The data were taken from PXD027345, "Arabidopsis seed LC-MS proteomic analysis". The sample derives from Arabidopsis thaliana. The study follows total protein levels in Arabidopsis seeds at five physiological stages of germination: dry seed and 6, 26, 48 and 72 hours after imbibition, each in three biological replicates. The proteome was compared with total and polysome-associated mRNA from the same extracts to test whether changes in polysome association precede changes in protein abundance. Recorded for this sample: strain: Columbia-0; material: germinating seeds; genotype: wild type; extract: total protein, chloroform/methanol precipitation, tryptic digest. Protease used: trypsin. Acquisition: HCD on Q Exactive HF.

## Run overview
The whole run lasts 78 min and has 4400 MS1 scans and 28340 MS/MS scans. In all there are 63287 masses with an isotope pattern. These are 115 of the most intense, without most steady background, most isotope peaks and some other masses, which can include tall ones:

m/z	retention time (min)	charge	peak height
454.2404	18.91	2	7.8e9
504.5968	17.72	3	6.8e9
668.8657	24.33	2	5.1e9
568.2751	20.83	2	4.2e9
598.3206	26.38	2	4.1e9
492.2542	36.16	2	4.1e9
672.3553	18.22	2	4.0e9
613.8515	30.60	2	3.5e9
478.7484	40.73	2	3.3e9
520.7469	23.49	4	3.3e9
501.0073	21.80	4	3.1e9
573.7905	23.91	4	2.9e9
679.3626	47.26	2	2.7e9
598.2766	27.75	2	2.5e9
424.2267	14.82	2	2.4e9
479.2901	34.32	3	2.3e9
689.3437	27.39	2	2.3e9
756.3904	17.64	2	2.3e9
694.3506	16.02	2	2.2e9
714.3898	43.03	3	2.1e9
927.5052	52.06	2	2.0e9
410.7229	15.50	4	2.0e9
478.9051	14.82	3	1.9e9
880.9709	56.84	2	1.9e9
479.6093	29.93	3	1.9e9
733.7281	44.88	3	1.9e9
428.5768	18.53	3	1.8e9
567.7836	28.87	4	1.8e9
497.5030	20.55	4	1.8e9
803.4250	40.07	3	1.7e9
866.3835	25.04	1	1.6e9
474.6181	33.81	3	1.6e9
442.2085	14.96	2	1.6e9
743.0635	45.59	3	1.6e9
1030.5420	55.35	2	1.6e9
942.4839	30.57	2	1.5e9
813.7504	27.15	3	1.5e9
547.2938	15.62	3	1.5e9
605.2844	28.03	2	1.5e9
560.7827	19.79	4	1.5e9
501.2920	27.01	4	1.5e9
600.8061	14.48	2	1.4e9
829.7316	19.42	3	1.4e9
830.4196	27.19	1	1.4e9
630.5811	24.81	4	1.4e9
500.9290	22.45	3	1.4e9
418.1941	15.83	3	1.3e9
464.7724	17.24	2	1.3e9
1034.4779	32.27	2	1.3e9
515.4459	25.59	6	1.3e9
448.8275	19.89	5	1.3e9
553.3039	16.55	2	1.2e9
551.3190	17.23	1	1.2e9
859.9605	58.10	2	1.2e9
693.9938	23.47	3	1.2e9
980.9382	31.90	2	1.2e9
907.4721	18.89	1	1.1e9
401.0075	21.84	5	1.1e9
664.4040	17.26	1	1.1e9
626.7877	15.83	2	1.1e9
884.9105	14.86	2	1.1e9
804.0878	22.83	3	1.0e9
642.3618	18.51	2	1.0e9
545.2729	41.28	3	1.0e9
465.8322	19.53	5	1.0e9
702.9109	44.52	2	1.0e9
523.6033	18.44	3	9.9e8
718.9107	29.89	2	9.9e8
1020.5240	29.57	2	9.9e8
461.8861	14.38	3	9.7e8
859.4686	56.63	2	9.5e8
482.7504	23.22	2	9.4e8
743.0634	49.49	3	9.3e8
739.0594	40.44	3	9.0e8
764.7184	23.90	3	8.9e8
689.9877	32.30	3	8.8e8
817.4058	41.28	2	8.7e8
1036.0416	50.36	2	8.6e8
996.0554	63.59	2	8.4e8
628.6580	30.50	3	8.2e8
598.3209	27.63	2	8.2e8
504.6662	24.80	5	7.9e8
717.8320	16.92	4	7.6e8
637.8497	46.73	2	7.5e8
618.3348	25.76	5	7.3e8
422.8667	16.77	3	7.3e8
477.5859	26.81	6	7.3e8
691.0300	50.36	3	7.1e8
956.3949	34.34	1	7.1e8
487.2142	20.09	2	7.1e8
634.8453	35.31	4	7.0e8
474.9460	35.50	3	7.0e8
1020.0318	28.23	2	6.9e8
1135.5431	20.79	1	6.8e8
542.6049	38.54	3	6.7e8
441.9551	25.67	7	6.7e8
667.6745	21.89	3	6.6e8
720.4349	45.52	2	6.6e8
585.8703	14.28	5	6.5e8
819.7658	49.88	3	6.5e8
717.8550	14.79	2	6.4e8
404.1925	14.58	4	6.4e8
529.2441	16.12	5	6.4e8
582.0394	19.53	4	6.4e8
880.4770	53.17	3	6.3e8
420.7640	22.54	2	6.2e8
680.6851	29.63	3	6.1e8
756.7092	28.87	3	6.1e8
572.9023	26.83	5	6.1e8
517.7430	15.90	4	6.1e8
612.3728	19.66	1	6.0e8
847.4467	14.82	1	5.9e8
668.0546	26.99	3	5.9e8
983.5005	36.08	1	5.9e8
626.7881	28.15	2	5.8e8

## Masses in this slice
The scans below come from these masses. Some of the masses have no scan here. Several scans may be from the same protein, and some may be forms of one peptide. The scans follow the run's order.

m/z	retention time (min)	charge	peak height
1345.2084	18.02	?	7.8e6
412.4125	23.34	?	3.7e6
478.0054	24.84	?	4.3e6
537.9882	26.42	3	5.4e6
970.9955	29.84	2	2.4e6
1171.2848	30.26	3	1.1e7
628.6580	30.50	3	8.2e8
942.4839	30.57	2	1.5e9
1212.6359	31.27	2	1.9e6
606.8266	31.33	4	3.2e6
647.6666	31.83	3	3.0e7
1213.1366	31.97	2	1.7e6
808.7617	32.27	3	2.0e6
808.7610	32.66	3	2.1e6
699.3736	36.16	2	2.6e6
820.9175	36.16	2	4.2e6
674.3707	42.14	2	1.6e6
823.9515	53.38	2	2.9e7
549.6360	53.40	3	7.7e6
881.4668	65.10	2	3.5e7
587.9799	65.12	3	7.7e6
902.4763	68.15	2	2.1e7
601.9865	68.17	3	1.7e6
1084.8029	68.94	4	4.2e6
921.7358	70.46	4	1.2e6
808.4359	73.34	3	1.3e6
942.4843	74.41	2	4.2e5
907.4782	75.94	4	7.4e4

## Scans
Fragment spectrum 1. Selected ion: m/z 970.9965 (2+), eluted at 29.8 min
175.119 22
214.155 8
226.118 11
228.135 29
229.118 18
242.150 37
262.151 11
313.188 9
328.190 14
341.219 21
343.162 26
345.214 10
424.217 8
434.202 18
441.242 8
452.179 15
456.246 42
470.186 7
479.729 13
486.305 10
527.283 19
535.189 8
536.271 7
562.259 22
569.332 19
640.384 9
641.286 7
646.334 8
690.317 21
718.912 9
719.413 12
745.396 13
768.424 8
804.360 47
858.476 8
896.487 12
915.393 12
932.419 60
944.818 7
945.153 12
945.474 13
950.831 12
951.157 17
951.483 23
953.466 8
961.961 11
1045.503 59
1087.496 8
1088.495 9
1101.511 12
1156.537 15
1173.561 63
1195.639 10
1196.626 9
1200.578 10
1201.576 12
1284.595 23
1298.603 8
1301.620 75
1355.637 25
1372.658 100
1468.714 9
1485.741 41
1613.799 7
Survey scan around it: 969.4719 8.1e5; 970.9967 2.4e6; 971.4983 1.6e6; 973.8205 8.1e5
Peptide matches: {"IDVQLAQQLQNQQD(cam)SR": "good, 90%"}
Fragment ions: {"1372.658": "y11", "1301.620": "y10", "1173.561": "y9", "932.419": "y7", "1045.503": "y8", "804.360": "y6", "456.246": "b4", "1485.741": "y12", "242.150": "internal QL", "228.135": "internal VQ", "343.162": "internal DVQ", "1355.637": "y11-NH3", "1284.595": "y10-NH3", "175.119": "y1", "562.259": "y4", "690.317": "y5", "341.219": "internal VQL", "569.332": "b5", "229.118": "b2", "434.202": "y3", "1156.537": "y9-NH3", "328.190": "b3", "915.393": "y7-NH3", "896.487": "b8", "262.151": "y2", "313.188": "internal QLA", "1468.714": "y12-NH3", "214.155": "internal QL-CO", "768.424": "b7", "1613.799": "y13"}

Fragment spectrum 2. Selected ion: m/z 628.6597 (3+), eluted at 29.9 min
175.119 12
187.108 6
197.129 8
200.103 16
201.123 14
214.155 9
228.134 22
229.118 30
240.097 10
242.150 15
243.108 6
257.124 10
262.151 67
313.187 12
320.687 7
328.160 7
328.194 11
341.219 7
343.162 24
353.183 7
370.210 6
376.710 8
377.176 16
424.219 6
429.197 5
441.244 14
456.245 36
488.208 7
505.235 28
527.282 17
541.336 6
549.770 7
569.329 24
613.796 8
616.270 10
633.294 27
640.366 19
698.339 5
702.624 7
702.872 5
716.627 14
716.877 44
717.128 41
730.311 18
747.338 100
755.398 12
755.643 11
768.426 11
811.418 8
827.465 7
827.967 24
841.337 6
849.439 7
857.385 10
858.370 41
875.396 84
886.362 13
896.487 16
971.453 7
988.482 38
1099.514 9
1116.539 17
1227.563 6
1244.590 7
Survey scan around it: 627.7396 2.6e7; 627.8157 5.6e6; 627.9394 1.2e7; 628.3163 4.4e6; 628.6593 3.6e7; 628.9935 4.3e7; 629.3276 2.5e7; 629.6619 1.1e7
Against scan 1, this peptide measures about 57.02 Da lighter. Recurring here: scan 1's b2, b4, b5, b7, b8, y1 and y2. Moved by the same mass: scan 1's y3 to 377.176, y4 to 505.235, y5 to 633.294, y6 to 747.338, y7 to 875.396.
Peptide matches: {"IDVQLAQQLQNQQDSR": "firm, 99%"}
Fragment ions: {"747.338": "y6", "875.396": "y7", "262.151": "y2", "858.370": "y7-NH3", "988.482": "y8", "456.245": "b4", "229.118": "b2", "505.235": "y4", "633.294": "y5", "569.329": "b5", "343.162": "internal DVQ", "228.134": "internal VQ", "640.366": "b6", "730.311": "y6-NH3", "1116.539": "y9", "896.487": "b8", "377.176": "y3", "200.103": "internal AQ", "242.150": "internal QL", "441.244": "internal QLAQ", "201.123": "a2", "175.119": "y1", "313.187": "internal QLA", "768.426": "b7", "257.124": "internal QQ", "616.270": "y5-NH3", "857.385": "y7-H2O", "214.155": "internal QL-CO", "1099.514": "y9-NH3", "613.796": "y10-H2O²⁺", "549.770": "y9-H2O²⁺", "341.219": "internal VQL", "488.208": "y4-NH3", "1244.590": "y10", "971.453": "y8-NH3", "328.160": "internal AQQ", "243.108": "internal QN", "541.336": "a5", "1227.563": "y10-NH3", "370.210": "internal QQL", "429.197": "y7-H2O²⁺"}

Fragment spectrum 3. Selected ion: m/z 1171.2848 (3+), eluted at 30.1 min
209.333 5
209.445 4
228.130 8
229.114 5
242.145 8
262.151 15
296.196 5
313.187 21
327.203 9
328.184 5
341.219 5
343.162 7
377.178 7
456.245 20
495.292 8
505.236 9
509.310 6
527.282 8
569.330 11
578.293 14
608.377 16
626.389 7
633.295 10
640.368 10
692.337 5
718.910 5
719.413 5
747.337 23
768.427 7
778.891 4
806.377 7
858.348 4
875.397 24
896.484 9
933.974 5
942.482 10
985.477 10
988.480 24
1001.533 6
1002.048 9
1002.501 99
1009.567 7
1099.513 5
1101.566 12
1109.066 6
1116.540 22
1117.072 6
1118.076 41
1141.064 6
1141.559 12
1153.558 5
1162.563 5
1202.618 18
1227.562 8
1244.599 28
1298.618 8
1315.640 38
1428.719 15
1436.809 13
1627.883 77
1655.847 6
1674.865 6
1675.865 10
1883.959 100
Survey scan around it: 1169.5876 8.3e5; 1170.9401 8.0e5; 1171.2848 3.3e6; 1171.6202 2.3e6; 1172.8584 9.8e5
Compared with scan 2, this peptide measures about 1627.88 Da heavier. Shared peaks include scan 2's y3, y4, y5, y6, y7, y8, y9 and y10.
Peptide matches: {"LWSGFDAQVIAQALKIDVQLAQQLQNQQDSR": "good, 90%"}
Fragment ions: {"1883.959": "y16", "1315.640": "y11", "1244.599": "y10", "875.397": "y7", "988.480": "y8", "747.337": "y6", "1116.540": "y9", "313.187": "internal IAQ", "456.245": "internal IDVQ", "1428.719": "y12", "262.151": "y2", "942.482": "y16²⁺", "633.295": "y5", "505.236": "y4", "1298.618": "y11-NH3", "1227.562": "y10-NH3", "377.178": "y3", "343.162": "internal DVQ", "1655.847": "y14", "341.219": "internal QVI", "1099.513": "y9-NH3", "933.974": "y16-NH3²⁺", "778.891": "y13²⁺"}

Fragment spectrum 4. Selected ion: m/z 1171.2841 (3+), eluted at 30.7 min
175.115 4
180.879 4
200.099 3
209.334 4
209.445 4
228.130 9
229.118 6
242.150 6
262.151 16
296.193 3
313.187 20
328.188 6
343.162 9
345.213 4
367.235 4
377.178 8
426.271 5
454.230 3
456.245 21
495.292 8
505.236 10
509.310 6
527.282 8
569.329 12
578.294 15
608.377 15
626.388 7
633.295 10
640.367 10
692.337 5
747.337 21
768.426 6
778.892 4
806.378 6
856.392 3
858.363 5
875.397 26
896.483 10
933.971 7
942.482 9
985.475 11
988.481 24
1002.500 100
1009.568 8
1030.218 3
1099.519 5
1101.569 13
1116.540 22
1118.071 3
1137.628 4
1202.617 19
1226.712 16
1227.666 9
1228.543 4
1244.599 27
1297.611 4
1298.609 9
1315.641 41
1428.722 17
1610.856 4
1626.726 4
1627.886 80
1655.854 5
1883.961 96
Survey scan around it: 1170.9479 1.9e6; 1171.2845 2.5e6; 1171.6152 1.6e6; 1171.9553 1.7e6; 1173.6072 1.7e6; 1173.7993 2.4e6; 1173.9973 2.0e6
Same precursor as scan 3. The peaks in common include scan 3's y9, y10, y11, y12, y13²⁺, y14, y16 and y16²⁺.
Peptide matches: {"LWSGFDAQVIAQALKIDVQLAQQLQNQQDSR": "good, 90%"}
Fragment ions: {"1883.961": "y16", "1315.641": "y11", "1244.599": "y10", "875.397": "y7", "988.481": "y8", "1116.540": "y9", "747.337": "y6", "456.245": "internal IDVQ", "313.187": "internal IAQ", "1428.722": "y12", "262.151": "y2", "633.295": "y5", "505.236": "y4", "942.482": "y16²⁺", "1298.609": "y11-NH3", "343.162": "internal DVQ", "377.178": "y3", "933.971": "y16-NH3²⁺", "229.118": "internal ID", "328.188": "internal IDV", "242.150": "internal QL", "1099.519": "y9-NH3", "858.363": "y7-NH3", "1655.854": "y14", "778.892": "y13²⁺", "1610.856": "b15-H2O"}

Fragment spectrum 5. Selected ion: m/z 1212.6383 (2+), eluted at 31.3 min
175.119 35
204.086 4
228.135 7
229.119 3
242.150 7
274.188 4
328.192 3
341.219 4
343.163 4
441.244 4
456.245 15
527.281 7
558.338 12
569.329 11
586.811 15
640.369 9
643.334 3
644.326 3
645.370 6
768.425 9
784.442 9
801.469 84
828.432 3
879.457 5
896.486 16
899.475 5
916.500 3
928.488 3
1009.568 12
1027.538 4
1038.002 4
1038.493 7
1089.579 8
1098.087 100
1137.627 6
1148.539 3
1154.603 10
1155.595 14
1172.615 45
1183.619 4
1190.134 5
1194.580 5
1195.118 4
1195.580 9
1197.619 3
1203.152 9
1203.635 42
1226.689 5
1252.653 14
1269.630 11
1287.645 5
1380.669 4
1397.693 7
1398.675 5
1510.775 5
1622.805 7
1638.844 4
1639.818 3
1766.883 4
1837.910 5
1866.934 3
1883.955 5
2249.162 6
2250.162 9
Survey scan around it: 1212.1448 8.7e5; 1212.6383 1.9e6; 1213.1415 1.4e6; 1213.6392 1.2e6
Relative to scan 1, the neutral mass is about 483.28 Da heavier. Shared peaks include that scan's b2, b4, b5, b7, b8 and y1. Shifted by that mass: scan 1's y6 to 1287.645 (y11 here).
Peptide matches: {"IDVQLAQQLQN(deam)QQDSRGNIVR": "firm, 99%"}
Fragment ions: {"801.469": "y7", "1172.615": "y10", "1203.635": "precursor-H2O²⁺", "175.119": "y1", "896.486": "b8", "586.811": "y10²⁺", "456.245": "b4", "1252.653": "b11", "1155.595": "y10-NH3", "558.338": "y5", "1009.568": "b9", "569.329": "b5", "1269.630": "y11-H2O", "1154.603": "y10-H2O", "768.425": "b7", "2250.162": "b20", "640.369": "b6", "784.442": "y7-NH3", "1089.579": "y19-H2O²⁺", "242.150": "internal QL", "1397.693": "y12-H2O", "228.135": "internal VQ", "1137.627": "b10", "899.475": "y8-NH3", "1510.775": "y13-H2O", "1398.675": "y12-NH3", "1287.645": "y11", "879.457": "b8-NH3", "343.163": "internal DVQ", "341.219": "internal VQL", "1027.538": "y9-NH3", "274.188": "y2", "1766.883": "y15-H2O", "441.244": "internal QLAQ", "1638.844": "y14-H2O", "1866.934": "b16", "229.119": "b2", "916.500": "y8", "1639.818": "y14-NH3", "644.326": "y11²⁺"}

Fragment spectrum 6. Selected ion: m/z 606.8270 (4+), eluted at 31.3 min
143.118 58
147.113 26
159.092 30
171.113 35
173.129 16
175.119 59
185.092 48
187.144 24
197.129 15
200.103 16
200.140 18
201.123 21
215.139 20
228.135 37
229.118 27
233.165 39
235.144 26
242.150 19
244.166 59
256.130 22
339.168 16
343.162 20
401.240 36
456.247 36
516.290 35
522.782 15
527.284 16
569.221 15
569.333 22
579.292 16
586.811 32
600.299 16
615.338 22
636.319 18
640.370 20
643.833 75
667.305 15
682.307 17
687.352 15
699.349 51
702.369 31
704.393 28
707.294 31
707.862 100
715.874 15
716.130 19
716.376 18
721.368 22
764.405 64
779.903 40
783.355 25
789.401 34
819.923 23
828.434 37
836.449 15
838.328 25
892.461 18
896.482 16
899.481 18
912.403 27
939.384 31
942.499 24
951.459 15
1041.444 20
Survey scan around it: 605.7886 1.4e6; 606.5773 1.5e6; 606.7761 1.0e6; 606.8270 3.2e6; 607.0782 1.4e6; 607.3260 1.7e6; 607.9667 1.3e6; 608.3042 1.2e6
Peptide matches: {"IDVQLAQQLQNQQDSRGNIVR with an M+1 precursor": "firm, 99%"}
Fragment ions: {"707.862": "y12²⁺", "643.833": "y11²⁺", "764.405": "y13²⁺", "175.119": "y1", "699.349": "y12-NH3²⁺", "828.434": "y14²⁺", "401.240": "y7²⁺", "456.247": "b4", "586.811": "y10²⁺", "229.118": "b2", "819.923": "y14-NH3²⁺", "569.333": "b5", "201.123": "a2", "343.162": "internal DVQ", "640.370": "b6", "892.461": "y15²⁺", "896.482": "b8", "522.782": "y9²⁺"}

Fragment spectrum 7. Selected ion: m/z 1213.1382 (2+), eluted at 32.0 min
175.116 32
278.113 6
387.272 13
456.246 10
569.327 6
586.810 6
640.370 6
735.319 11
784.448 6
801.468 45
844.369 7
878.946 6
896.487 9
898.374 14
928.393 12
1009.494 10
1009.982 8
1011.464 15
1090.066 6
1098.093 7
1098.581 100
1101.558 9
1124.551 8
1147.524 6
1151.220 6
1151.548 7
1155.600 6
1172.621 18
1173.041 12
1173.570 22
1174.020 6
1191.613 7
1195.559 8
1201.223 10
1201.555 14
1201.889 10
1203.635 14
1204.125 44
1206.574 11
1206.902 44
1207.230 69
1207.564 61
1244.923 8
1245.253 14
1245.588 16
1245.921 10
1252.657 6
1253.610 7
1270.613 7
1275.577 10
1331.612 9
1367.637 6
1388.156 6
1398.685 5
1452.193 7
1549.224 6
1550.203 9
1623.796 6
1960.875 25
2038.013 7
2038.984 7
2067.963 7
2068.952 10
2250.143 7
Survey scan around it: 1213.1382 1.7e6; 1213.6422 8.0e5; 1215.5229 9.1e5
Peptide matches: {"IDVQLAQQLQN(deam)QQDSRGNIVR with an M+1 precursor": "fair, 75%"}
Fragment ions: {"1098.581": "y19²⁺", "801.468": "y7", "1204.125": "precursor-NH3²⁺", "175.116": "y1", "1172.621": "y10", "1203.635": "precursor-H2O²⁺", "387.272": "y3", "456.246": "b4", "896.487": "b8", "2250.143": "b20", "2038.013": "b18", "1270.613": "y11-NH3", "1623.796": "b14", "586.810": "y10²⁺", "1155.600": "y10-NH3", "1252.657": "b11", "1090.066": "y19-NH3²⁺", "784.448": "y7-NH3", "569.327": "b5", "640.370": "b6", "1398.685": "y12-NH3"}

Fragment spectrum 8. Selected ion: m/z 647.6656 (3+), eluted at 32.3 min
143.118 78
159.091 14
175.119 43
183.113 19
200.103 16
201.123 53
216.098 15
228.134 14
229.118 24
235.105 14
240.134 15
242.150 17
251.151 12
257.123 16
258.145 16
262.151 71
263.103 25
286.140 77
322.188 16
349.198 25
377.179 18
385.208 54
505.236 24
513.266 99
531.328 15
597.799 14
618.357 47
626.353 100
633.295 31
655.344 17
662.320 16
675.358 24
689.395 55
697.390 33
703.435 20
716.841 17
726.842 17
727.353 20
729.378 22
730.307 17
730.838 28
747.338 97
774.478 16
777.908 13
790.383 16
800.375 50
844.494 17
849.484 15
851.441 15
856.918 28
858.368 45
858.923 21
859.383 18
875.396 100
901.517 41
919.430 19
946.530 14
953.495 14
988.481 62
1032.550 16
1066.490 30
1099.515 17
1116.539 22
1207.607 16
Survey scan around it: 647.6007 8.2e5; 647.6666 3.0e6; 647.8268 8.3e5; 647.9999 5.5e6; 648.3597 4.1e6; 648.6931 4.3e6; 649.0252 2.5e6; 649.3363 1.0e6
Relative to scan 2, this peptide measures about 57.02 Da heavier. Recurring here: scan 2's y2, y3, y4, y5, y6, y7, y8 and y9. Shifted by that mass: that scan's b2 to 286.140, b4 to 513.266, b5 to 626.353, b6 to 697.390.
Peptide matches: {"(cam)-IDVQLAQQLQNQQDSR": "fair, 65%", "ID(cam)VQLAQQLQNQQDSR": "speculative, 5%"}
Too few site-determining ions to place the modification firmly.
Fragment ions (first sequence): {"875.396": "y7", "626.353": "b5", "513.266": "b4", "747.338": "y6", "143.118": "a1", "286.140": "b2", "262.151": "y2", "988.481": "y8", "385.208": "b3", "858.368": "y7-NH3", "175.119": "y1", "697.390": "b6", "633.295": "y5", "505.236": "y4", "1116.539": "y9", "377.179": "y3", "242.150": "internal QL", "1099.515": "y9-NH3", "730.307": "y6-NH3", "200.103": "internal AQ", "258.145": "a2", "257.123": "internal QQ", "228.134": "internal VQ"}

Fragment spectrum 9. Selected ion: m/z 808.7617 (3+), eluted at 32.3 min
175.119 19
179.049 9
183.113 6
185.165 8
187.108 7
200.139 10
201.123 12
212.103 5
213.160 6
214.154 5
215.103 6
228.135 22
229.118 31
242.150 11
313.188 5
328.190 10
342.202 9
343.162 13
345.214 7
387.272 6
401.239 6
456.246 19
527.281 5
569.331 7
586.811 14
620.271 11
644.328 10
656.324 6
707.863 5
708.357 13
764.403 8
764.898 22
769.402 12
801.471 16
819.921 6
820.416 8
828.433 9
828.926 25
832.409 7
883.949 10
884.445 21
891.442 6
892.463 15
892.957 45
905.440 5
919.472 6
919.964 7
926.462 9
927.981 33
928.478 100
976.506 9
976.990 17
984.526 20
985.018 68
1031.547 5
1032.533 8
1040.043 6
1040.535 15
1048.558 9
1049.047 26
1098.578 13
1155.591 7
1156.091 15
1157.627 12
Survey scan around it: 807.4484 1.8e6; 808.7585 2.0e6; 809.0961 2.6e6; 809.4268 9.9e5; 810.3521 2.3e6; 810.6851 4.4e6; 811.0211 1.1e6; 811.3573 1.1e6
The same neutral mass as scan 5, at another charge. The peaks in common include scan 5's b2, b4, b5, y1, y7, y10²⁺ and y11²⁺.
Peptide matches: {"IDVQLAQQLQN(deam)QQDSRGNIVR": "good, 90%"}
Fragment ions: {"928.478": "y16²⁺", "985.018": "y17²⁺", "892.957": "y15²⁺", "229.118": "b2", "1049.047": "y18²⁺", "828.926": "y14²⁺", "228.135": "internal VQ", "764.898": "y13²⁺", "884.445": "y15-NH3²⁺", "456.246": "b4", "175.119": "y1", "801.471": "y7", "1040.535": "y18-NH3²⁺", "1156.091": "y20²⁺", "586.811": "y10²⁺", "343.162": "internal DVQ", "708.357": "y12²⁺", "1098.578": "y19²⁺", "201.123": "a2", "242.150": "internal QL", "328.190": "b3", "883.949": "y15-H2O²⁺", "200.139": "internal VQ-CO", "644.328": "y11²⁺", "976.506": "y17-NH3²⁺", "820.416": "y14-NH3²⁺", "185.165": "internal IV-CO", "919.964": "y16-NH3²⁺", "569.331": "b5", "187.108": "internal DV-CO", "1155.591": "y10-NH3", "213.160": "internal IV", "401.239": "y7²⁺", "387.272": "y3", "819.921": "y14-H2O²⁺", "1040.043": "y18-H2O²⁺", "215.103": "internal DV", "919.472": "y16-H2O²⁺", "313.188": "internal QLA", "214.154": "internal QL-CO"}

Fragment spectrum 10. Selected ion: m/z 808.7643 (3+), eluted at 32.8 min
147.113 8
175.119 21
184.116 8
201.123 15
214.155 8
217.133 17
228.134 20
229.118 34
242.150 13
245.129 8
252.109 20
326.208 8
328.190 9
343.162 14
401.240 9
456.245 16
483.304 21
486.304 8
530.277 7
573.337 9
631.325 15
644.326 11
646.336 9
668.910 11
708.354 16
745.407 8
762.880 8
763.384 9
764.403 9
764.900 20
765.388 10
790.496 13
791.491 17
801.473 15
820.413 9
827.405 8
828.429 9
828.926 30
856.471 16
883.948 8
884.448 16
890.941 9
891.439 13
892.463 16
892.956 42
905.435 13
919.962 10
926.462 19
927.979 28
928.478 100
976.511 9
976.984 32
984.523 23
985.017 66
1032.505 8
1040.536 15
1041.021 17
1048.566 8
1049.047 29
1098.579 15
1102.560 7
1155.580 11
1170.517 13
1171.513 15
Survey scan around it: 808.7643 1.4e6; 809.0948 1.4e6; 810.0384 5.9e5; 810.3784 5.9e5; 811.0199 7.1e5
The same precursor as scan 9. Shared peaks include scan 9's y12²⁺, y13²⁺, y14²⁺, y15²⁺, y16²⁺, y17²⁺, y18²⁺ and y19²⁺.
Peptide matches: {"IDVQLAQQLQN(deam)QQDSRGNIVR": "fair, 70%", "IDVQLAQQLQNQQ(deam)DSRGNIVR": "speculative, 10%", "IDVQLAQQLQNQ(deam)QDSRGNIVR": "speculative, 10%"}
Too few site-determining ions to place the modification firmly.
Fragment ions (first sequence): {"928.478": "y16²⁺", "985.017": "y17²⁺", "892.956": "y15²⁺", "229.118": "b2", "828.926": "y14²⁺", "1049.047": "y18²⁺", "483.304": "y4-H2O", "175.119": "y1", "228.134": "internal VQ", "764.900": "y13²⁺", "884.448": "y15-NH3²⁺", "456.245": "b4", "708.354": "y12²⁺", "201.123": "a2", "1098.579": "y19²⁺", "1040.536": "y18-NH3²⁺", "801.473": "y7", "343.162": "internal DVQ", "242.150": "internal QL", "644.326": "y11²⁺", "1155.580": "y10-NH3", "919.962": "y16-NH3²⁺", "401.240": "y7²⁺", "328.190": "b3", "976.511": "y17-NH3²⁺", "820.413": "y14-NH3²⁺", "883.948": "y15-H2O²⁺", "214.155": "internal QL-CO"}

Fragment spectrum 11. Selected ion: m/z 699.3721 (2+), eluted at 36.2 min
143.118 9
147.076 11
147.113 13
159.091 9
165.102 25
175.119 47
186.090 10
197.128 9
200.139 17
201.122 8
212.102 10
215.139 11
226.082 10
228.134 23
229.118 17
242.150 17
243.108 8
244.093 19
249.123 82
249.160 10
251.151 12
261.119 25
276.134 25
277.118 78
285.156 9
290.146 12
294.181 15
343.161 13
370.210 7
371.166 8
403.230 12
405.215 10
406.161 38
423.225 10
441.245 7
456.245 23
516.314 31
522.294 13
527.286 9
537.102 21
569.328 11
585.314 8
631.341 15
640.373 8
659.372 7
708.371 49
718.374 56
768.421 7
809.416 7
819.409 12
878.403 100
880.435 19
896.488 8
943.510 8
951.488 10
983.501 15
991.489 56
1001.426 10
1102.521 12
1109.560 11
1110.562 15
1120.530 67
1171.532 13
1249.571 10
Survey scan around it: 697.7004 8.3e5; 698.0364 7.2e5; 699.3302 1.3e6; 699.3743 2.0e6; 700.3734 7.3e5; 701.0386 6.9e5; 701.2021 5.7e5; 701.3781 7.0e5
Against scan 2, the neutral mass is about 486.23 Da lighter. The peaks in common include that scan's b2, b4, b5, b6, b7 and b8.
Peptide matches: {"IDVQLAQQLQNQ": "good, 90%"}
Fragment ions: {"261.119": "y2", "456.245": "b4", "244.093": "y2-NH3", "229.118": "b2", "569.328": "b5", "147.076": "y1", "371.166": "y3-H2O", "896.488": "b8", "201.122": "a2", "640.373": "b6", "243.108": "y2-H2O", "768.421": "b7"}

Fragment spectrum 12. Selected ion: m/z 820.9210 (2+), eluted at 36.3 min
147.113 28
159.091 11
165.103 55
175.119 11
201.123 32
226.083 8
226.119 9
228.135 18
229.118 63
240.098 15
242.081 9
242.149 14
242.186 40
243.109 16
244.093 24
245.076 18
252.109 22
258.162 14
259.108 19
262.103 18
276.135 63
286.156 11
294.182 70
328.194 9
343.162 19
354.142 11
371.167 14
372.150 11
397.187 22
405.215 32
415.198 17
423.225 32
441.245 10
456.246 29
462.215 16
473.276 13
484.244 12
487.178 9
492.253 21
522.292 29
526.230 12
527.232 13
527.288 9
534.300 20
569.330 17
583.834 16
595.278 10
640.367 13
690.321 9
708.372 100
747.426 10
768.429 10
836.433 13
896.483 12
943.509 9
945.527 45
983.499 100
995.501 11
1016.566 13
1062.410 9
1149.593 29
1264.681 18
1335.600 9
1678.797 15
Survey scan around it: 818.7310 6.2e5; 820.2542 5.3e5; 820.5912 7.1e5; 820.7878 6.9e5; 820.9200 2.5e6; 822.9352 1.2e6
Against scan 11, this peptide measures about 243.10 Da heavier. The two peak together, so the shorter may have broken off the longer in the ion source. Shared peaks include that scan's b2, b4, b5, b6, b7 and b8.
Peptide matches: {"IDVQLAQQLQNQQD": "firm, 99%"}
Fragment ions: {"229.118": "b2", "201.123": "a2", "456.246": "b4", "244.093": "y2-H2O", "245.076": "y2-NH3", "262.103": "y2", "569.330": "b5", "640.367": "b6", "896.483": "b8", "372.150": "y3-H2O", "768.429": "b7", "487.178": "y4-NH3"}

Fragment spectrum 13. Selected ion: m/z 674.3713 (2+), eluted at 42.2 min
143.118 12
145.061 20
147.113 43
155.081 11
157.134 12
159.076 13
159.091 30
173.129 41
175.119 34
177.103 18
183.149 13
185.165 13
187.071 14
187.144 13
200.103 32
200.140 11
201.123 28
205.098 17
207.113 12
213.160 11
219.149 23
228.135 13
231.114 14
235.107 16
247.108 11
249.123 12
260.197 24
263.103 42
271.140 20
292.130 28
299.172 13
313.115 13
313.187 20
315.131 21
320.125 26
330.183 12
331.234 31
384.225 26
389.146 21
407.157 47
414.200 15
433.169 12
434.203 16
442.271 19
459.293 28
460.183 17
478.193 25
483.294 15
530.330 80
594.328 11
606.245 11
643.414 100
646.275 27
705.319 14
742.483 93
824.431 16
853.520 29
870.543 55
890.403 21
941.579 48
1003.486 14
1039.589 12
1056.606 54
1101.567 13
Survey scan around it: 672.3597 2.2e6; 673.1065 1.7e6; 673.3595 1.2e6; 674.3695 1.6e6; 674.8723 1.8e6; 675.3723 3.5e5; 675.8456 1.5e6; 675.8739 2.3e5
Peptide matches: {"SGFDAQVIAQALK": "firm, 99%"}
Fragment ions: {"643.414": "y6", "742.483": "y7", "530.330": "y5", "870.543": "y8", "1056.606": "y10", "941.579": "y9", "407.157": "b4", "147.113": "y1", "263.103": "internal FD", "200.103": "internal AQ", "331.234": "y3", "853.520": "y8-NH3", "459.293": "y4", "292.130": "b3", "320.125": "internal GFD", "384.225": "internal IAQA", "478.193": "b5", "260.197": "y2", "389.146": "b4-H2O", "315.131": "internal DAQ", "145.061": "b2", "313.187": "internal IAQ", "271.140": "internal AQA", "442.271": "y4-NH3", "177.103": "internal GF-CO", "205.098": "internal GF", "460.183": "b5-H2O", "235.107": "internal FD-CO", "414.200": "internal DAQV", "187.071": "internal DA", "705.319": "b7", "185.165": "internal VI-CO", "159.076": "internal DA-CO", "228.135": "internal QV", "299.172": "internal AQV", "200.140": "internal QV-CO", "213.160": "internal VI"}

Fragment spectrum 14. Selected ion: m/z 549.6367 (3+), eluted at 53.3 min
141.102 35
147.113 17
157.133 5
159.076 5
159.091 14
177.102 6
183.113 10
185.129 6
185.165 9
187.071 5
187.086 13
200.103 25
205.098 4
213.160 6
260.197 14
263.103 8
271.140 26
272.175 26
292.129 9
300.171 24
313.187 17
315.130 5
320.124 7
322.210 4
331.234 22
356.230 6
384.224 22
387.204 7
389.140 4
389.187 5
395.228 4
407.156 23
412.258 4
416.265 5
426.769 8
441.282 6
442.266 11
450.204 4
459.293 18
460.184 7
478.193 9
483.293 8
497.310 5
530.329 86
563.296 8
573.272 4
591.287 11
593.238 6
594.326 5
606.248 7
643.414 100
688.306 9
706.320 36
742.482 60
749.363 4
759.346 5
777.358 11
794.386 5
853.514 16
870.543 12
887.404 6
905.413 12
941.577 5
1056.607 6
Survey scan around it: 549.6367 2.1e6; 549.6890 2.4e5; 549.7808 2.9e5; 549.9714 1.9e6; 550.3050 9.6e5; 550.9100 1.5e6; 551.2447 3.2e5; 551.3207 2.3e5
Compared with scan 13, this peptide measures about 299.16 Da heavier. Shared peaks include that scan's y3, y4, y5, y6, y7, y8, y9 and y10. Moved by the same mass: that scan's b3 to 591.287 (b5 here), b4 to 706.320 (b6 here), b5 to 777.358 (b7 here).
Peptide matches: {"LWSGFDAQVIAQALK": "firm, 99%"}
Fragment ions: {"643.414": "y6", "530.329": "y5", "742.482": "y7", "706.320": "b6", "271.140": "internal AQA", "272.175": "a2", "200.103": "internal AQ", "300.171": "b2", "407.156": "internal SGFD", "384.224": "internal IAQA", "331.234": "y3", "459.293": "y4", "313.187": "internal IAQ", "147.113": "y1", "853.514": "y8-NH3", "159.091": "imm W", "260.197": "y2", "870.543": "y8", "905.413": "b8", "777.358": "b7", "591.287": "b5", "442.266": "y4-NH3", "688.306": "b6-H2O", "292.129": "internal SGF", "185.165": "internal VI-CO", "263.103": "internal FD", "563.296": "a5", "387.204": "b3", "320.124": "internal GFD", "185.129": "internal IA", "213.160": "internal VI", "887.404": "b8-H2O", "177.102": "internal GF-CO", "1056.607": "y10", "441.282": "y4-H2O", "315.130": "internal DAQ", "159.076": "internal DA-CO", "187.071": "internal DA", "941.577": "y9", "157.133": "internal IA-CO", "759.346": "b7-H2O", "749.363": "a7", "322.210": "y6²⁺", "205.098": "internal GF", "412.258": "internal AQVI"}

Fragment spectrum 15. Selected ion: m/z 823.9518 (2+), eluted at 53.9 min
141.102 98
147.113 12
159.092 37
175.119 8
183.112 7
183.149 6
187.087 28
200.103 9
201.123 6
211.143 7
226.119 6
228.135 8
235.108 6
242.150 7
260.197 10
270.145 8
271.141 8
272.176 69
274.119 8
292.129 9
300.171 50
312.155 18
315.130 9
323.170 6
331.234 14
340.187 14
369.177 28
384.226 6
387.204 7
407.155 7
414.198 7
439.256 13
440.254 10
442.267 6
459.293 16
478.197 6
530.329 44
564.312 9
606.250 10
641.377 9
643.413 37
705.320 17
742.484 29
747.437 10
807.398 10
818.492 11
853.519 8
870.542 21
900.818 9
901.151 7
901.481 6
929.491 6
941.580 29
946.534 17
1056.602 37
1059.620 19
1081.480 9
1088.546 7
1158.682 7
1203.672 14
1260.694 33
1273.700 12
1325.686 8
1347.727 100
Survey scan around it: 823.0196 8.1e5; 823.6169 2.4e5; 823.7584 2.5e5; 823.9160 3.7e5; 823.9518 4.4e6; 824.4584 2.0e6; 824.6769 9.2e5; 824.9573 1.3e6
The same neutral mass as scan 14, at another charge. Recurring here: scan 14's y3, y4, y5, y6, y7, y8, y9 and y10.
Peptide matches: {"LWSGFDAQVIAQALK": "firm, 99%"}
Fragment ions: {"1347.727": "y13", "272.176": "a2", "300.171": "b2", "530.329": "y5", "1056.602": "y10", "159.092": "imm W", "643.413": "y6", "1260.694": "y12", "941.580": "y9", "742.484": "y7", "870.542": "y8", "459.293": "y4", "331.234": "y3", "1203.672": "y11", "147.113": "y1", "260.197": "y2", "292.129": "internal SGF", "315.130": "internal DAQ", "200.103": "internal AQ", "271.141": "internal AQA", "228.135": "internal QV", "853.519": "y8-NH3", "274.119": "internal WS", "414.198": "internal DAQV", "407.155": "internal SGFD", "387.204": "b3", "442.267": "y4-NH3", "384.226": "internal IAQA"}

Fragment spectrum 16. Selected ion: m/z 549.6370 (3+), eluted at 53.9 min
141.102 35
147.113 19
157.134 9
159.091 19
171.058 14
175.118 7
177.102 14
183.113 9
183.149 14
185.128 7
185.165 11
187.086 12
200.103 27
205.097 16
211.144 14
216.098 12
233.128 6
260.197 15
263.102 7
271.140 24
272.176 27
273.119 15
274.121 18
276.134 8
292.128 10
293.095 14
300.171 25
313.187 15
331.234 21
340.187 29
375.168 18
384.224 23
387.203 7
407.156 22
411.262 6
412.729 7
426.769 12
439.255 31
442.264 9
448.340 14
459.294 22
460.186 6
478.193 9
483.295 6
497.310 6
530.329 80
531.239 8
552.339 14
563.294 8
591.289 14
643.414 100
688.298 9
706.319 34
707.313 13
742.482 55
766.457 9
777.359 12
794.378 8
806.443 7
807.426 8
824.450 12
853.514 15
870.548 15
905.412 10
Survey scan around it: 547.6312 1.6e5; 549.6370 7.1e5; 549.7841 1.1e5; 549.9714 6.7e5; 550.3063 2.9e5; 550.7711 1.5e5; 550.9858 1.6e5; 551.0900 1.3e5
The same neutral mass as scan 15, at another charge and at about the same time. Recurring here: that scan's y1, y2, y3, y4, y5, y6, y7 and y8.
Peptide matches: {"LWSGFDAQVIAQALK": "firm, 99%"}
Fragment ions: {"643.414": "y6", "530.329": "y5", "742.482": "y7", "706.319": "b6", "200.103": "internal AQ", "272.176": "a2", "300.171": "b2", "271.140": "internal AQA", "384.224": "internal IAQA", "459.294": "y4", "407.156": "internal SGFD", "331.234": "y3", "159.091": "imm W", "147.113": "y1", "274.121": "internal WS", "205.097": "internal GF", "853.514": "y8-NH3", "313.187": "internal IAQ", "260.197": "y2", "870.548": "y8", "177.102": "internal GF-CO", "591.289": "b5", "777.359": "b7", "292.128": "internal SGF", "905.412": "b8", "442.264": "y4-NH3", "157.134": "internal IA-CO", "563.294": "a5", "263.102": "internal FD", "387.203": "b3", "185.128": "internal IA"}

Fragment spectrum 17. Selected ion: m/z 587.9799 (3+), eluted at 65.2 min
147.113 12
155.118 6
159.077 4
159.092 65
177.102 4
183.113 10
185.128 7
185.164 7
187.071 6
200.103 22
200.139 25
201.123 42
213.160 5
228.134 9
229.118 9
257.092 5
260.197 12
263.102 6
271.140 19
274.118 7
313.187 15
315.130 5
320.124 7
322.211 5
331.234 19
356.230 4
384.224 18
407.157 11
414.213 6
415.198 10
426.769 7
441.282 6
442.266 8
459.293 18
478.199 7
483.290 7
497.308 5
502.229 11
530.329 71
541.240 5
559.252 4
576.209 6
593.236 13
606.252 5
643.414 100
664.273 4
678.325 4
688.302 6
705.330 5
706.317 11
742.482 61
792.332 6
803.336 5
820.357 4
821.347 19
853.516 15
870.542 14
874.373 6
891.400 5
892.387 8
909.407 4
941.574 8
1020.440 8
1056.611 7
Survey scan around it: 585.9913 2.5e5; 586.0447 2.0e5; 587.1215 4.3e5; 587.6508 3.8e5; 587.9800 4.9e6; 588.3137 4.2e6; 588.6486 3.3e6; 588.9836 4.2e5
Against scan 16, this peptide measures about 115.03 Da heavier. Shared peaks include scan 16's y1, y2, y3, y4, y5, y6, y7 and y8. Moved by the same mass: scan 16's b2 to 415.198 (b3 here), b3 to 502.229 (b4 here), b5 to 706.317 (b6 here), b6 to 821.347 (b7 here), b7 to 892.387 (b8 here).
Peptide matches: {"N(deam)LWSGFDAQVIAQALK": "firm, 98%"}
Fragment ions: {"643.414": "y6", "530.329": "y5", "159.092": "imm W", "742.482": "y7", "201.123": "a2", "200.139": "internal QV-CO", "200.103": "internal AQ", "331.234": "y3", "821.347": "b7", "271.140": "internal AQA", "384.224": "internal IAQA", "459.293": "y4", "853.516": "y8-NH3", "313.187": "internal IAQ", "870.542": "y8", "147.113": "y1", "260.197": "y2", "706.317": "b6", "407.157": "internal SGFD", "502.229": "b4", "415.198": "b3", "229.118": "b2", "228.134": "internal QV", "1020.440": "b9", "892.387": "b8", "442.266": "y4-NH3", "941.574": "y9", "274.118": "internal WS", "1056.611": "y10", "185.164": "internal VI-CO", "320.124": "internal GFD", "185.128": "internal IA", "688.302": "b6-H2O", "874.373": "b8-H2O", "441.282": "y4-H2O", "263.102": "internal FD", "187.071": "internal DA", "322.211": "y6²⁺", "315.130": "internal DAQ", "803.336": "b7-H2O", "541.240": "b5-H2O", "213.160": "internal VI", "678.325": "a6", "559.252": "b5", "159.077": "internal DA-CO"}

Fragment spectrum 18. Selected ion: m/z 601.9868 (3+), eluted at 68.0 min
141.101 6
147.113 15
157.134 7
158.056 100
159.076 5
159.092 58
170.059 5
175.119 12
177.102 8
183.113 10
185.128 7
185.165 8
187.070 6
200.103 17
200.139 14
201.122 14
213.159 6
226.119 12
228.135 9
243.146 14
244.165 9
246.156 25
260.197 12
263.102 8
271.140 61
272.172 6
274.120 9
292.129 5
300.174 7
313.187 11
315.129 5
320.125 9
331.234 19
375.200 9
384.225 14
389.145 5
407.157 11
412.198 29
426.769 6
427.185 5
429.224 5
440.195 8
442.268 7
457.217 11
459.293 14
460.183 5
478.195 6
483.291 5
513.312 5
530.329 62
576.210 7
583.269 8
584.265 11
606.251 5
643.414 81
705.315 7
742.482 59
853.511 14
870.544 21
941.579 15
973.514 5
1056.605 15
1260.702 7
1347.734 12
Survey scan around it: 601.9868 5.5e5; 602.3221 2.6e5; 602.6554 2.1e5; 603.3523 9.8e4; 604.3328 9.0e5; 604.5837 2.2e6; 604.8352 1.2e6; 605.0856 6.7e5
Compared with scan 17, the neutral mass is about 42.02 Da heavier. The peaks in common include scan 17's y3, y4, y5, y6, y7, y8, y9 and y10. Shifted by that mass: that scan's b2 to 271.140, b3 to 457.217.
Peptide matches: {"(carb)-NLWSGFDAQVIAQALK": "good, 90%"}
Fragment ions: {"158.056": "b1", "643.414": "y6", "530.329": "y5", "271.140": "b2", "742.482": "y7", "159.092": "imm W", "870.544": "y8", "331.234": "y3", "200.103": "internal AQ", "147.113": "y1", "1056.605": "y10", "941.579": "y9", "459.293": "y4", "384.225": "internal IAQA", "200.139": "internal QV-CO", "853.511": "y8-NH3", "243.146": "a2", "260.197": "y2", "1347.734": "y13", "407.157": "internal SGFD", "313.187": "internal IAQ", "457.217": "b3", "320.125": "internal GFD", "228.135": "internal QV", "274.120": "internal WS", "263.102": "internal FD", "440.195": "b3-NH3", "185.165": "internal VI-CO", "442.268": "y4-NH3", "185.128": "internal IA", "1260.702": "y12", "157.134": "internal IA-CO", "187.070": "internal DA", "213.159": "internal VI", "429.224": "a3", "159.076": "internal DA-CO", "292.129": "internal SGF", "315.129": "internal DAQ"}

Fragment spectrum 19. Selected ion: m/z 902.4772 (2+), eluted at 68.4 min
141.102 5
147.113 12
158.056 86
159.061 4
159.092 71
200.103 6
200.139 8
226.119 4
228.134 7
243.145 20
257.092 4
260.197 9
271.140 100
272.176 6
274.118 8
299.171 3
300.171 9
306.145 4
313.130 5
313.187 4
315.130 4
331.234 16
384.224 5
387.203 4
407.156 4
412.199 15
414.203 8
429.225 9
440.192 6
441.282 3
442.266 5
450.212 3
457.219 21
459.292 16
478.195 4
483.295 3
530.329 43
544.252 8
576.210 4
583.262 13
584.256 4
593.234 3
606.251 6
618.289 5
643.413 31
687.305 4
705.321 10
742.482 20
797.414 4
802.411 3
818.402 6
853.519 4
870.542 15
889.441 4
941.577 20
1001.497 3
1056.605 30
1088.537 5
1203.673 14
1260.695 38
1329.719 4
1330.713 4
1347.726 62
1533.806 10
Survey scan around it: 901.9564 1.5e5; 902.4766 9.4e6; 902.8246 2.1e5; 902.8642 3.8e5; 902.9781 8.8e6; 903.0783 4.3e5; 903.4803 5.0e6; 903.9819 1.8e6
The same neutral mass as scan 18, at another charge and at about the same time. Shared peaks include scan 18's y5, y6, y7, y8, y9, y10, y12 and y13.
Peptide matches: {"(carb)-NLWSGFDAQVIAQALK": "good, 90%"}
Fragment ions: {"271.140": "b2", "158.056": "b1", "159.092": "imm W", "1347.726": "y13", "530.329": "y5", "1260.695": "y12", "643.413": "y6", "1056.605": "y10", "457.219": "b3", "243.145": "a2", "941.577": "y9", "742.482": "y7", "331.234": "y3", "459.292": "y4", "870.542": "y8", "1203.673": "y11", "583.262": "b5-H2O", "147.113": "y1", "1533.806": "y14", "260.197": "y2", "300.171": "internal LW", "429.225": "a3", "544.252": "b4", "274.118": "internal WS", "200.139": "internal QV-CO", "228.134": "internal QV", "440.192": "b3-NH3", "272.176": "internal LW-CO", "200.103": "internal AQ", "442.266": "y4-NH3", "384.224": "internal IAQA", "1330.713": "y13-H2O isotope", "313.187": "internal IAQ", "853.519": "y8-NH3", "315.130": "internal DAQ", "1329.719": "y13-H2O", "407.156": "internal SGFD", "387.203": "internal LWS", "159.061": "b1 isotope", "441.282": "y4-H2O", "299.171": "internal AQV"}

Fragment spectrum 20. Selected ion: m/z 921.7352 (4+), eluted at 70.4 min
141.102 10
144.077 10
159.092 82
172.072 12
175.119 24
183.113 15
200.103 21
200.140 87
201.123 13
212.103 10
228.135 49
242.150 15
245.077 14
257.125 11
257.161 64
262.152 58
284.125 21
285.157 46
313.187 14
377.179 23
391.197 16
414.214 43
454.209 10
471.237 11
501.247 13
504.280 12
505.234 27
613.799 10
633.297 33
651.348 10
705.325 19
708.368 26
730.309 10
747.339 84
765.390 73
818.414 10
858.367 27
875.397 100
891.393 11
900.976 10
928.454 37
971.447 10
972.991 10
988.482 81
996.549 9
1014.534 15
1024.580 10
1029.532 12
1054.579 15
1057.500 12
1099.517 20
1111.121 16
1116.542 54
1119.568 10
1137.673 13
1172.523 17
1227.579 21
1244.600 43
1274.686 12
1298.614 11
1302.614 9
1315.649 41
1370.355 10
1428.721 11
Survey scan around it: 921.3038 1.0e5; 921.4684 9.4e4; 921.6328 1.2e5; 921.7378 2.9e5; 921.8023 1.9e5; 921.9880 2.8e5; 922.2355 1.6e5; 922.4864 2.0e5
Compared with scan 3, this peptide measures about 172.08 Da heavier. The peaks in common include that scan's y4, y5, y6, y7, y8, y9, y10 and y12.
Peptide matches: {"NLWSGFDAQVIAQALK(cm)IDVQLAQQLQNQQDSR": "tentative, 60%"}
Fragment ions: {"875.397": "y7", "200.140": "a2", "747.339": "y6", "159.092": "imm W", "988.482": "y8", "262.152": "y2", "1116.542": "y9", "228.135": "b2", "414.214": "b3", "1244.600": "y10", "633.297": "y5", "858.367": "y7-NH3", "505.234": "y4", "175.119": "y1", "377.179": "y3", "1227.579": "y10-NH3", "200.103": "internal AQ", "1099.517": "y9-NH3", "242.150": "internal QL", "313.187": "internal IAQ", "501.247": "b4", "1274.686": "y22-H2O²⁺", "257.125": "internal QQ", "1428.721": "y12", "1298.614": "y11-NH3", "891.393": "b8", "900.976": "b16²⁺", "971.447": "y8-NH3", "613.799": "y10-H2O²⁺", "730.309": "y6-NH3"}

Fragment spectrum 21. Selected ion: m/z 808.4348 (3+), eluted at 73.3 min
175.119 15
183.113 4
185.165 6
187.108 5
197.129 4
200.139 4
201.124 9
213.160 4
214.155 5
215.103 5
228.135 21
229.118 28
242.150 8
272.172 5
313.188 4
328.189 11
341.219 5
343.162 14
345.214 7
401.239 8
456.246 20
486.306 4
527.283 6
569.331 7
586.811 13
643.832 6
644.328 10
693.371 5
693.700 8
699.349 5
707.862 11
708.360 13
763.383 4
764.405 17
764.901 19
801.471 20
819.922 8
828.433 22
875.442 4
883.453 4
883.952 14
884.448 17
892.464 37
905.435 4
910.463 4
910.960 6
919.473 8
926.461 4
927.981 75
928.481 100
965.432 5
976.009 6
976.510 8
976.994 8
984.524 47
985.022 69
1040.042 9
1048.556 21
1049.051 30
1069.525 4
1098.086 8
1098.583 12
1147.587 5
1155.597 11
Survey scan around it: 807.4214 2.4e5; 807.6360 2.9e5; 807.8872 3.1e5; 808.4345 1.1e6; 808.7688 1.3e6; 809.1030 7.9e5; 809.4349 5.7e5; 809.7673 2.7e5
Against scan 5, the neutral mass is about 0.98 Da lighter. Shared peaks include that scan's b2, b4, b5, y1, y7 and y10²⁺. Shifted by that mass, divided by the ion's charge: that scan's y11²⁺ to 643.832.
Peptide matches: {"IDVQLAQQLQNQQDSRGNIVR": "firm, 99%"}
Fragment ions: {"928.481": "y16²⁺ isotope", "927.981": "y16²⁺", "985.022": "y17²⁺ isotope", "984.524": "y17²⁺", "892.464": "y15²⁺", "1049.051": "y18²⁺ isotope", "229.118": "b2", "828.433": "y14²⁺", "228.135": "internal VQ", "1048.556": "y18²⁺", "456.246": "b4", "801.471": "y7", "764.901": "y13²⁺ isotope", "764.405": "y13²⁺", "884.448": "y15-NH3²⁺ isotope", "175.119": "y1", "343.162": "internal DVQ", "883.952": "y15-NH3²⁺", "586.811": "y10²⁺", "708.360": "y12²⁺ isotope", "1098.583": "y19²⁺ isotope", "1155.597": "y20²⁺", "707.862": "y12²⁺", "328.189": "b3", "1040.042": "y18-NH3²⁺", "201.124": "a2", "242.150": "internal QL", "401.239": "y7²⁺", "976.510": "y17-NH3²⁺ isotope", "819.922": "y14-NH3²⁺", "1098.086": "y19²⁺", "919.473": "y16-NH3²⁺", "569.331": "b5", "185.165": "internal IV-CO", "643.832": "y11²⁺", "976.009": "y17-NH3²⁺", "187.108": "internal DV-CO", "215.103": "internal DV", "699.349": "y12-NH3²⁺", "214.155": "internal QL-CO", "341.219": "internal VQL", "883.453": "y15-H2O²⁺", "313.188": "internal QLA", "200.139": "internal VQ-CO", "213.160": "internal IV"}

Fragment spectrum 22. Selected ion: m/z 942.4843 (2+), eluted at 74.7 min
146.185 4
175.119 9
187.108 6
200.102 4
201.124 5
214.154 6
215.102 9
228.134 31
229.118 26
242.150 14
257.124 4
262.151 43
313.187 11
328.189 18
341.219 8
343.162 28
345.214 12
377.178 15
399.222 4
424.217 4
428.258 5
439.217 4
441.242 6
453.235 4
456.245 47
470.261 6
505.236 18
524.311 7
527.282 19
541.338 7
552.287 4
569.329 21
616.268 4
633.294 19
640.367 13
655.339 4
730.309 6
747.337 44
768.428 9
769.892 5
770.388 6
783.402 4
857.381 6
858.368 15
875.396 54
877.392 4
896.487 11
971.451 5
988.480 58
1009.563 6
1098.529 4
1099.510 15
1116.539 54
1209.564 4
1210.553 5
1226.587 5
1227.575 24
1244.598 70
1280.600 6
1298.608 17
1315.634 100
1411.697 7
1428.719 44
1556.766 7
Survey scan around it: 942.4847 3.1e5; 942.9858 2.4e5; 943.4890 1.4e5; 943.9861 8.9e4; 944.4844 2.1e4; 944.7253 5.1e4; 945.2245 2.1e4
Same neutral mass as scan 2, at another charge, but 45 min later. The peaks in common include that scan's y3, y4, y5, y6, y7, y8, y9 and y10.
Peptide matches: {"IDVQLAQQLQNQQDSR": "firm, 99%"}
Fragment ions: {"1315.634": "y11", "1244.598": "y10", "988.480": "y8", "1116.539": "y9", "875.396": "y7", "456.245": "b4", "1428.719": "y12", "747.337": "y6", "262.151": "y2", "228.134": "internal VQ", "343.162": "internal DVQ", "229.118": "b2", "1227.575": "y10-NH3", "569.329": "b5", "633.294": "y5", "505.236": "y4", "328.189": "b3", "1298.608": "y11-NH3", "1099.510": "y9-NH3", "858.368": "y7-NH3", "377.178": "y3", "242.150": "internal QL", "640.367": "b6", "896.487": "b8", "313.187": "internal QLA", "768.428": "b7", "175.119": "y1", "215.102": "internal DV", "341.219": "internal VQL", "1411.697": "y12-NH3", "541.338": "a5", "1556.766": "y13", "730.309": "y6-NH3", "857.381": "y7-H2O", "770.388": "y13-H2O²⁺ isotope", "1009.563": "b9", "214.154": "internal QL-CO", "187.108": "internal DV-CO", "1226.587": "y10-H2O", "201.124": "a2", "971.451": "y8-NH3", "769.892": "y13-H2O²⁺", "200.102": "internal AQ", "1098.529": "y9-H2O", "257.124": "internal QQ", "616.268": "y5-NH3", "439.217": "b4-NH3"}

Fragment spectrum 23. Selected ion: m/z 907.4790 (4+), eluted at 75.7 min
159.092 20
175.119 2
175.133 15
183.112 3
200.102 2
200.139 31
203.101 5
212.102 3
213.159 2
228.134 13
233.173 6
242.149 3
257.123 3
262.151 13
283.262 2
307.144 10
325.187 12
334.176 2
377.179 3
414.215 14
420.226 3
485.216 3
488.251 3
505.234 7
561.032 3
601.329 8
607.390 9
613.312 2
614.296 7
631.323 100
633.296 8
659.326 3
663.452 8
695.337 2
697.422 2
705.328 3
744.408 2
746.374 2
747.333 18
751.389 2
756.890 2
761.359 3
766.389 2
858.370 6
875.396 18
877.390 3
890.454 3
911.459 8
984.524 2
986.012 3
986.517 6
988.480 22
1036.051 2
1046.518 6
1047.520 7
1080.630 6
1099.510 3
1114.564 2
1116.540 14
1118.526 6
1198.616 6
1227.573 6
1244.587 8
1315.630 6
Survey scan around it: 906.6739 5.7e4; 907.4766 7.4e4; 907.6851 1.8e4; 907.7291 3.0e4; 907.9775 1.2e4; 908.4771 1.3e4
Peptide matches: {"NLWSGFDAQVIAQALKIDVQLAQQLQNQQDSR with an M+1 precursor": "fair, 65%", "NLWSGFDAQVIAQ(deam)ALKIDVQLAQQLQNQQDSR": "speculative, 20%"}
Fragment ions (first sequence): {"200.139": "a2", "988.480": "y8", "159.092": "imm W", "875.396": "y7", "747.333": "y6", "414.215": "b3", "1116.540": "y9", "262.151": "y2", "228.134": "b2", "633.296": "y5", "1244.587": "y10", "614.296": "y10-NH3²⁺", "505.234": "y4", "858.370": "y7-NH3", "1315.630": "y11", "1118.526": "b10", "986.517": "b18²⁺ isotope", "1227.573": "y10-NH3", "986.012": "b18²⁺", "377.179": "y3", "242.149": "internal QL", "257.123": "internal QQ", "1099.510": "y9-NH3", "705.328": "b6", "213.159": "internal VI", "175.119": "y1", "200.102": "internal AQ"}

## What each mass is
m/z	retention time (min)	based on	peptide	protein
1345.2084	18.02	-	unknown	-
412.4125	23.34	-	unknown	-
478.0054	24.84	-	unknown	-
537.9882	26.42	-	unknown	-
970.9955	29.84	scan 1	IDVQLAQQLQNQQD(cam)SR	CRC
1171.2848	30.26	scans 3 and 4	LWSGFDAQVIAQALKIDVQLAQQLQNQQDSR	CRC
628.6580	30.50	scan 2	IDVQLAQQLQNQQDSR	CRC
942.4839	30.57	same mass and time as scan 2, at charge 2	IDVQLAQQLQNQQDSR	CRC
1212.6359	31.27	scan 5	IDVQLAQQLQN(deam)QQDSRGNIVR	CRC
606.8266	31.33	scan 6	IDVQLAQQLQNQQDSRGNIVR with an M+1 precursor	CRC
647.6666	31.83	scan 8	(cam)-IDVQLAQQLQNQQDSR (uncertain)	CRC, if the peptide is right
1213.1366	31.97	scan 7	IDVQLAQQLQN(deam)QQDSRGNIVR with an M+1 precursor (uncertain)	CRC, if the peptide is right
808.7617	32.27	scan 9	IDVQLAQQLQN(deam)QQDSRGNIVR	CRC
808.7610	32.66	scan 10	IDVQLAQQLQN(deam)QQDSRGNIVR (site uncertain)	CRC
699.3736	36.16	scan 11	IDVQLAQQLQNQ	CRC
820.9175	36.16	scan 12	IDVQLAQQLQNQQD	CRC
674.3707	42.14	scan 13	SGFDAQVIAQALK	CRC
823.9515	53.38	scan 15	LWSGFDAQVIAQALK	CRC
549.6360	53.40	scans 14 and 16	LWSGFDAQVIAQALK	CRC
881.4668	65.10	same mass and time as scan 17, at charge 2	N(deam)LWSGFDAQVIAQALK	CRC
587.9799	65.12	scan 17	N(deam)LWSGFDAQVIAQALK	CRC
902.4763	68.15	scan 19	(carb)-NLWSGFDAQVIAQALK	CRC
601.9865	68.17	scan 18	(carb)-NLWSGFDAQVIAQALK	CRC
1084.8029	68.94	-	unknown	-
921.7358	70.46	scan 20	NLWSGFDAQVIAQALK(cm)IDVQLAQQLQNQQDSR (uncertain)	CRC, if the peptide is right
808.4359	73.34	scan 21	IDVQLAQQLQNQQDSRGNIVR	CRC
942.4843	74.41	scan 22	IDVQLAQQLQNQQDSR	CRC
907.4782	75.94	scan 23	NLWSGFDAQVIAQALKIDVQLAQQLQNQQDSR with an M+1 precursor (uncertain)	CRC, if the peptide is right

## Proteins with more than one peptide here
- Scans 1, 2, 3, 4, 5, 6, 9, 10, 11, 12, 13, 14, 15, 16, 17, 18, 19, 21 and 22: 8 peptides of 12S seed storage protein CRC (CRC, Q96318). These scans cover residues 267-303 of its 524 residues. Scans 7, 8, 20 and 23 may belong here too.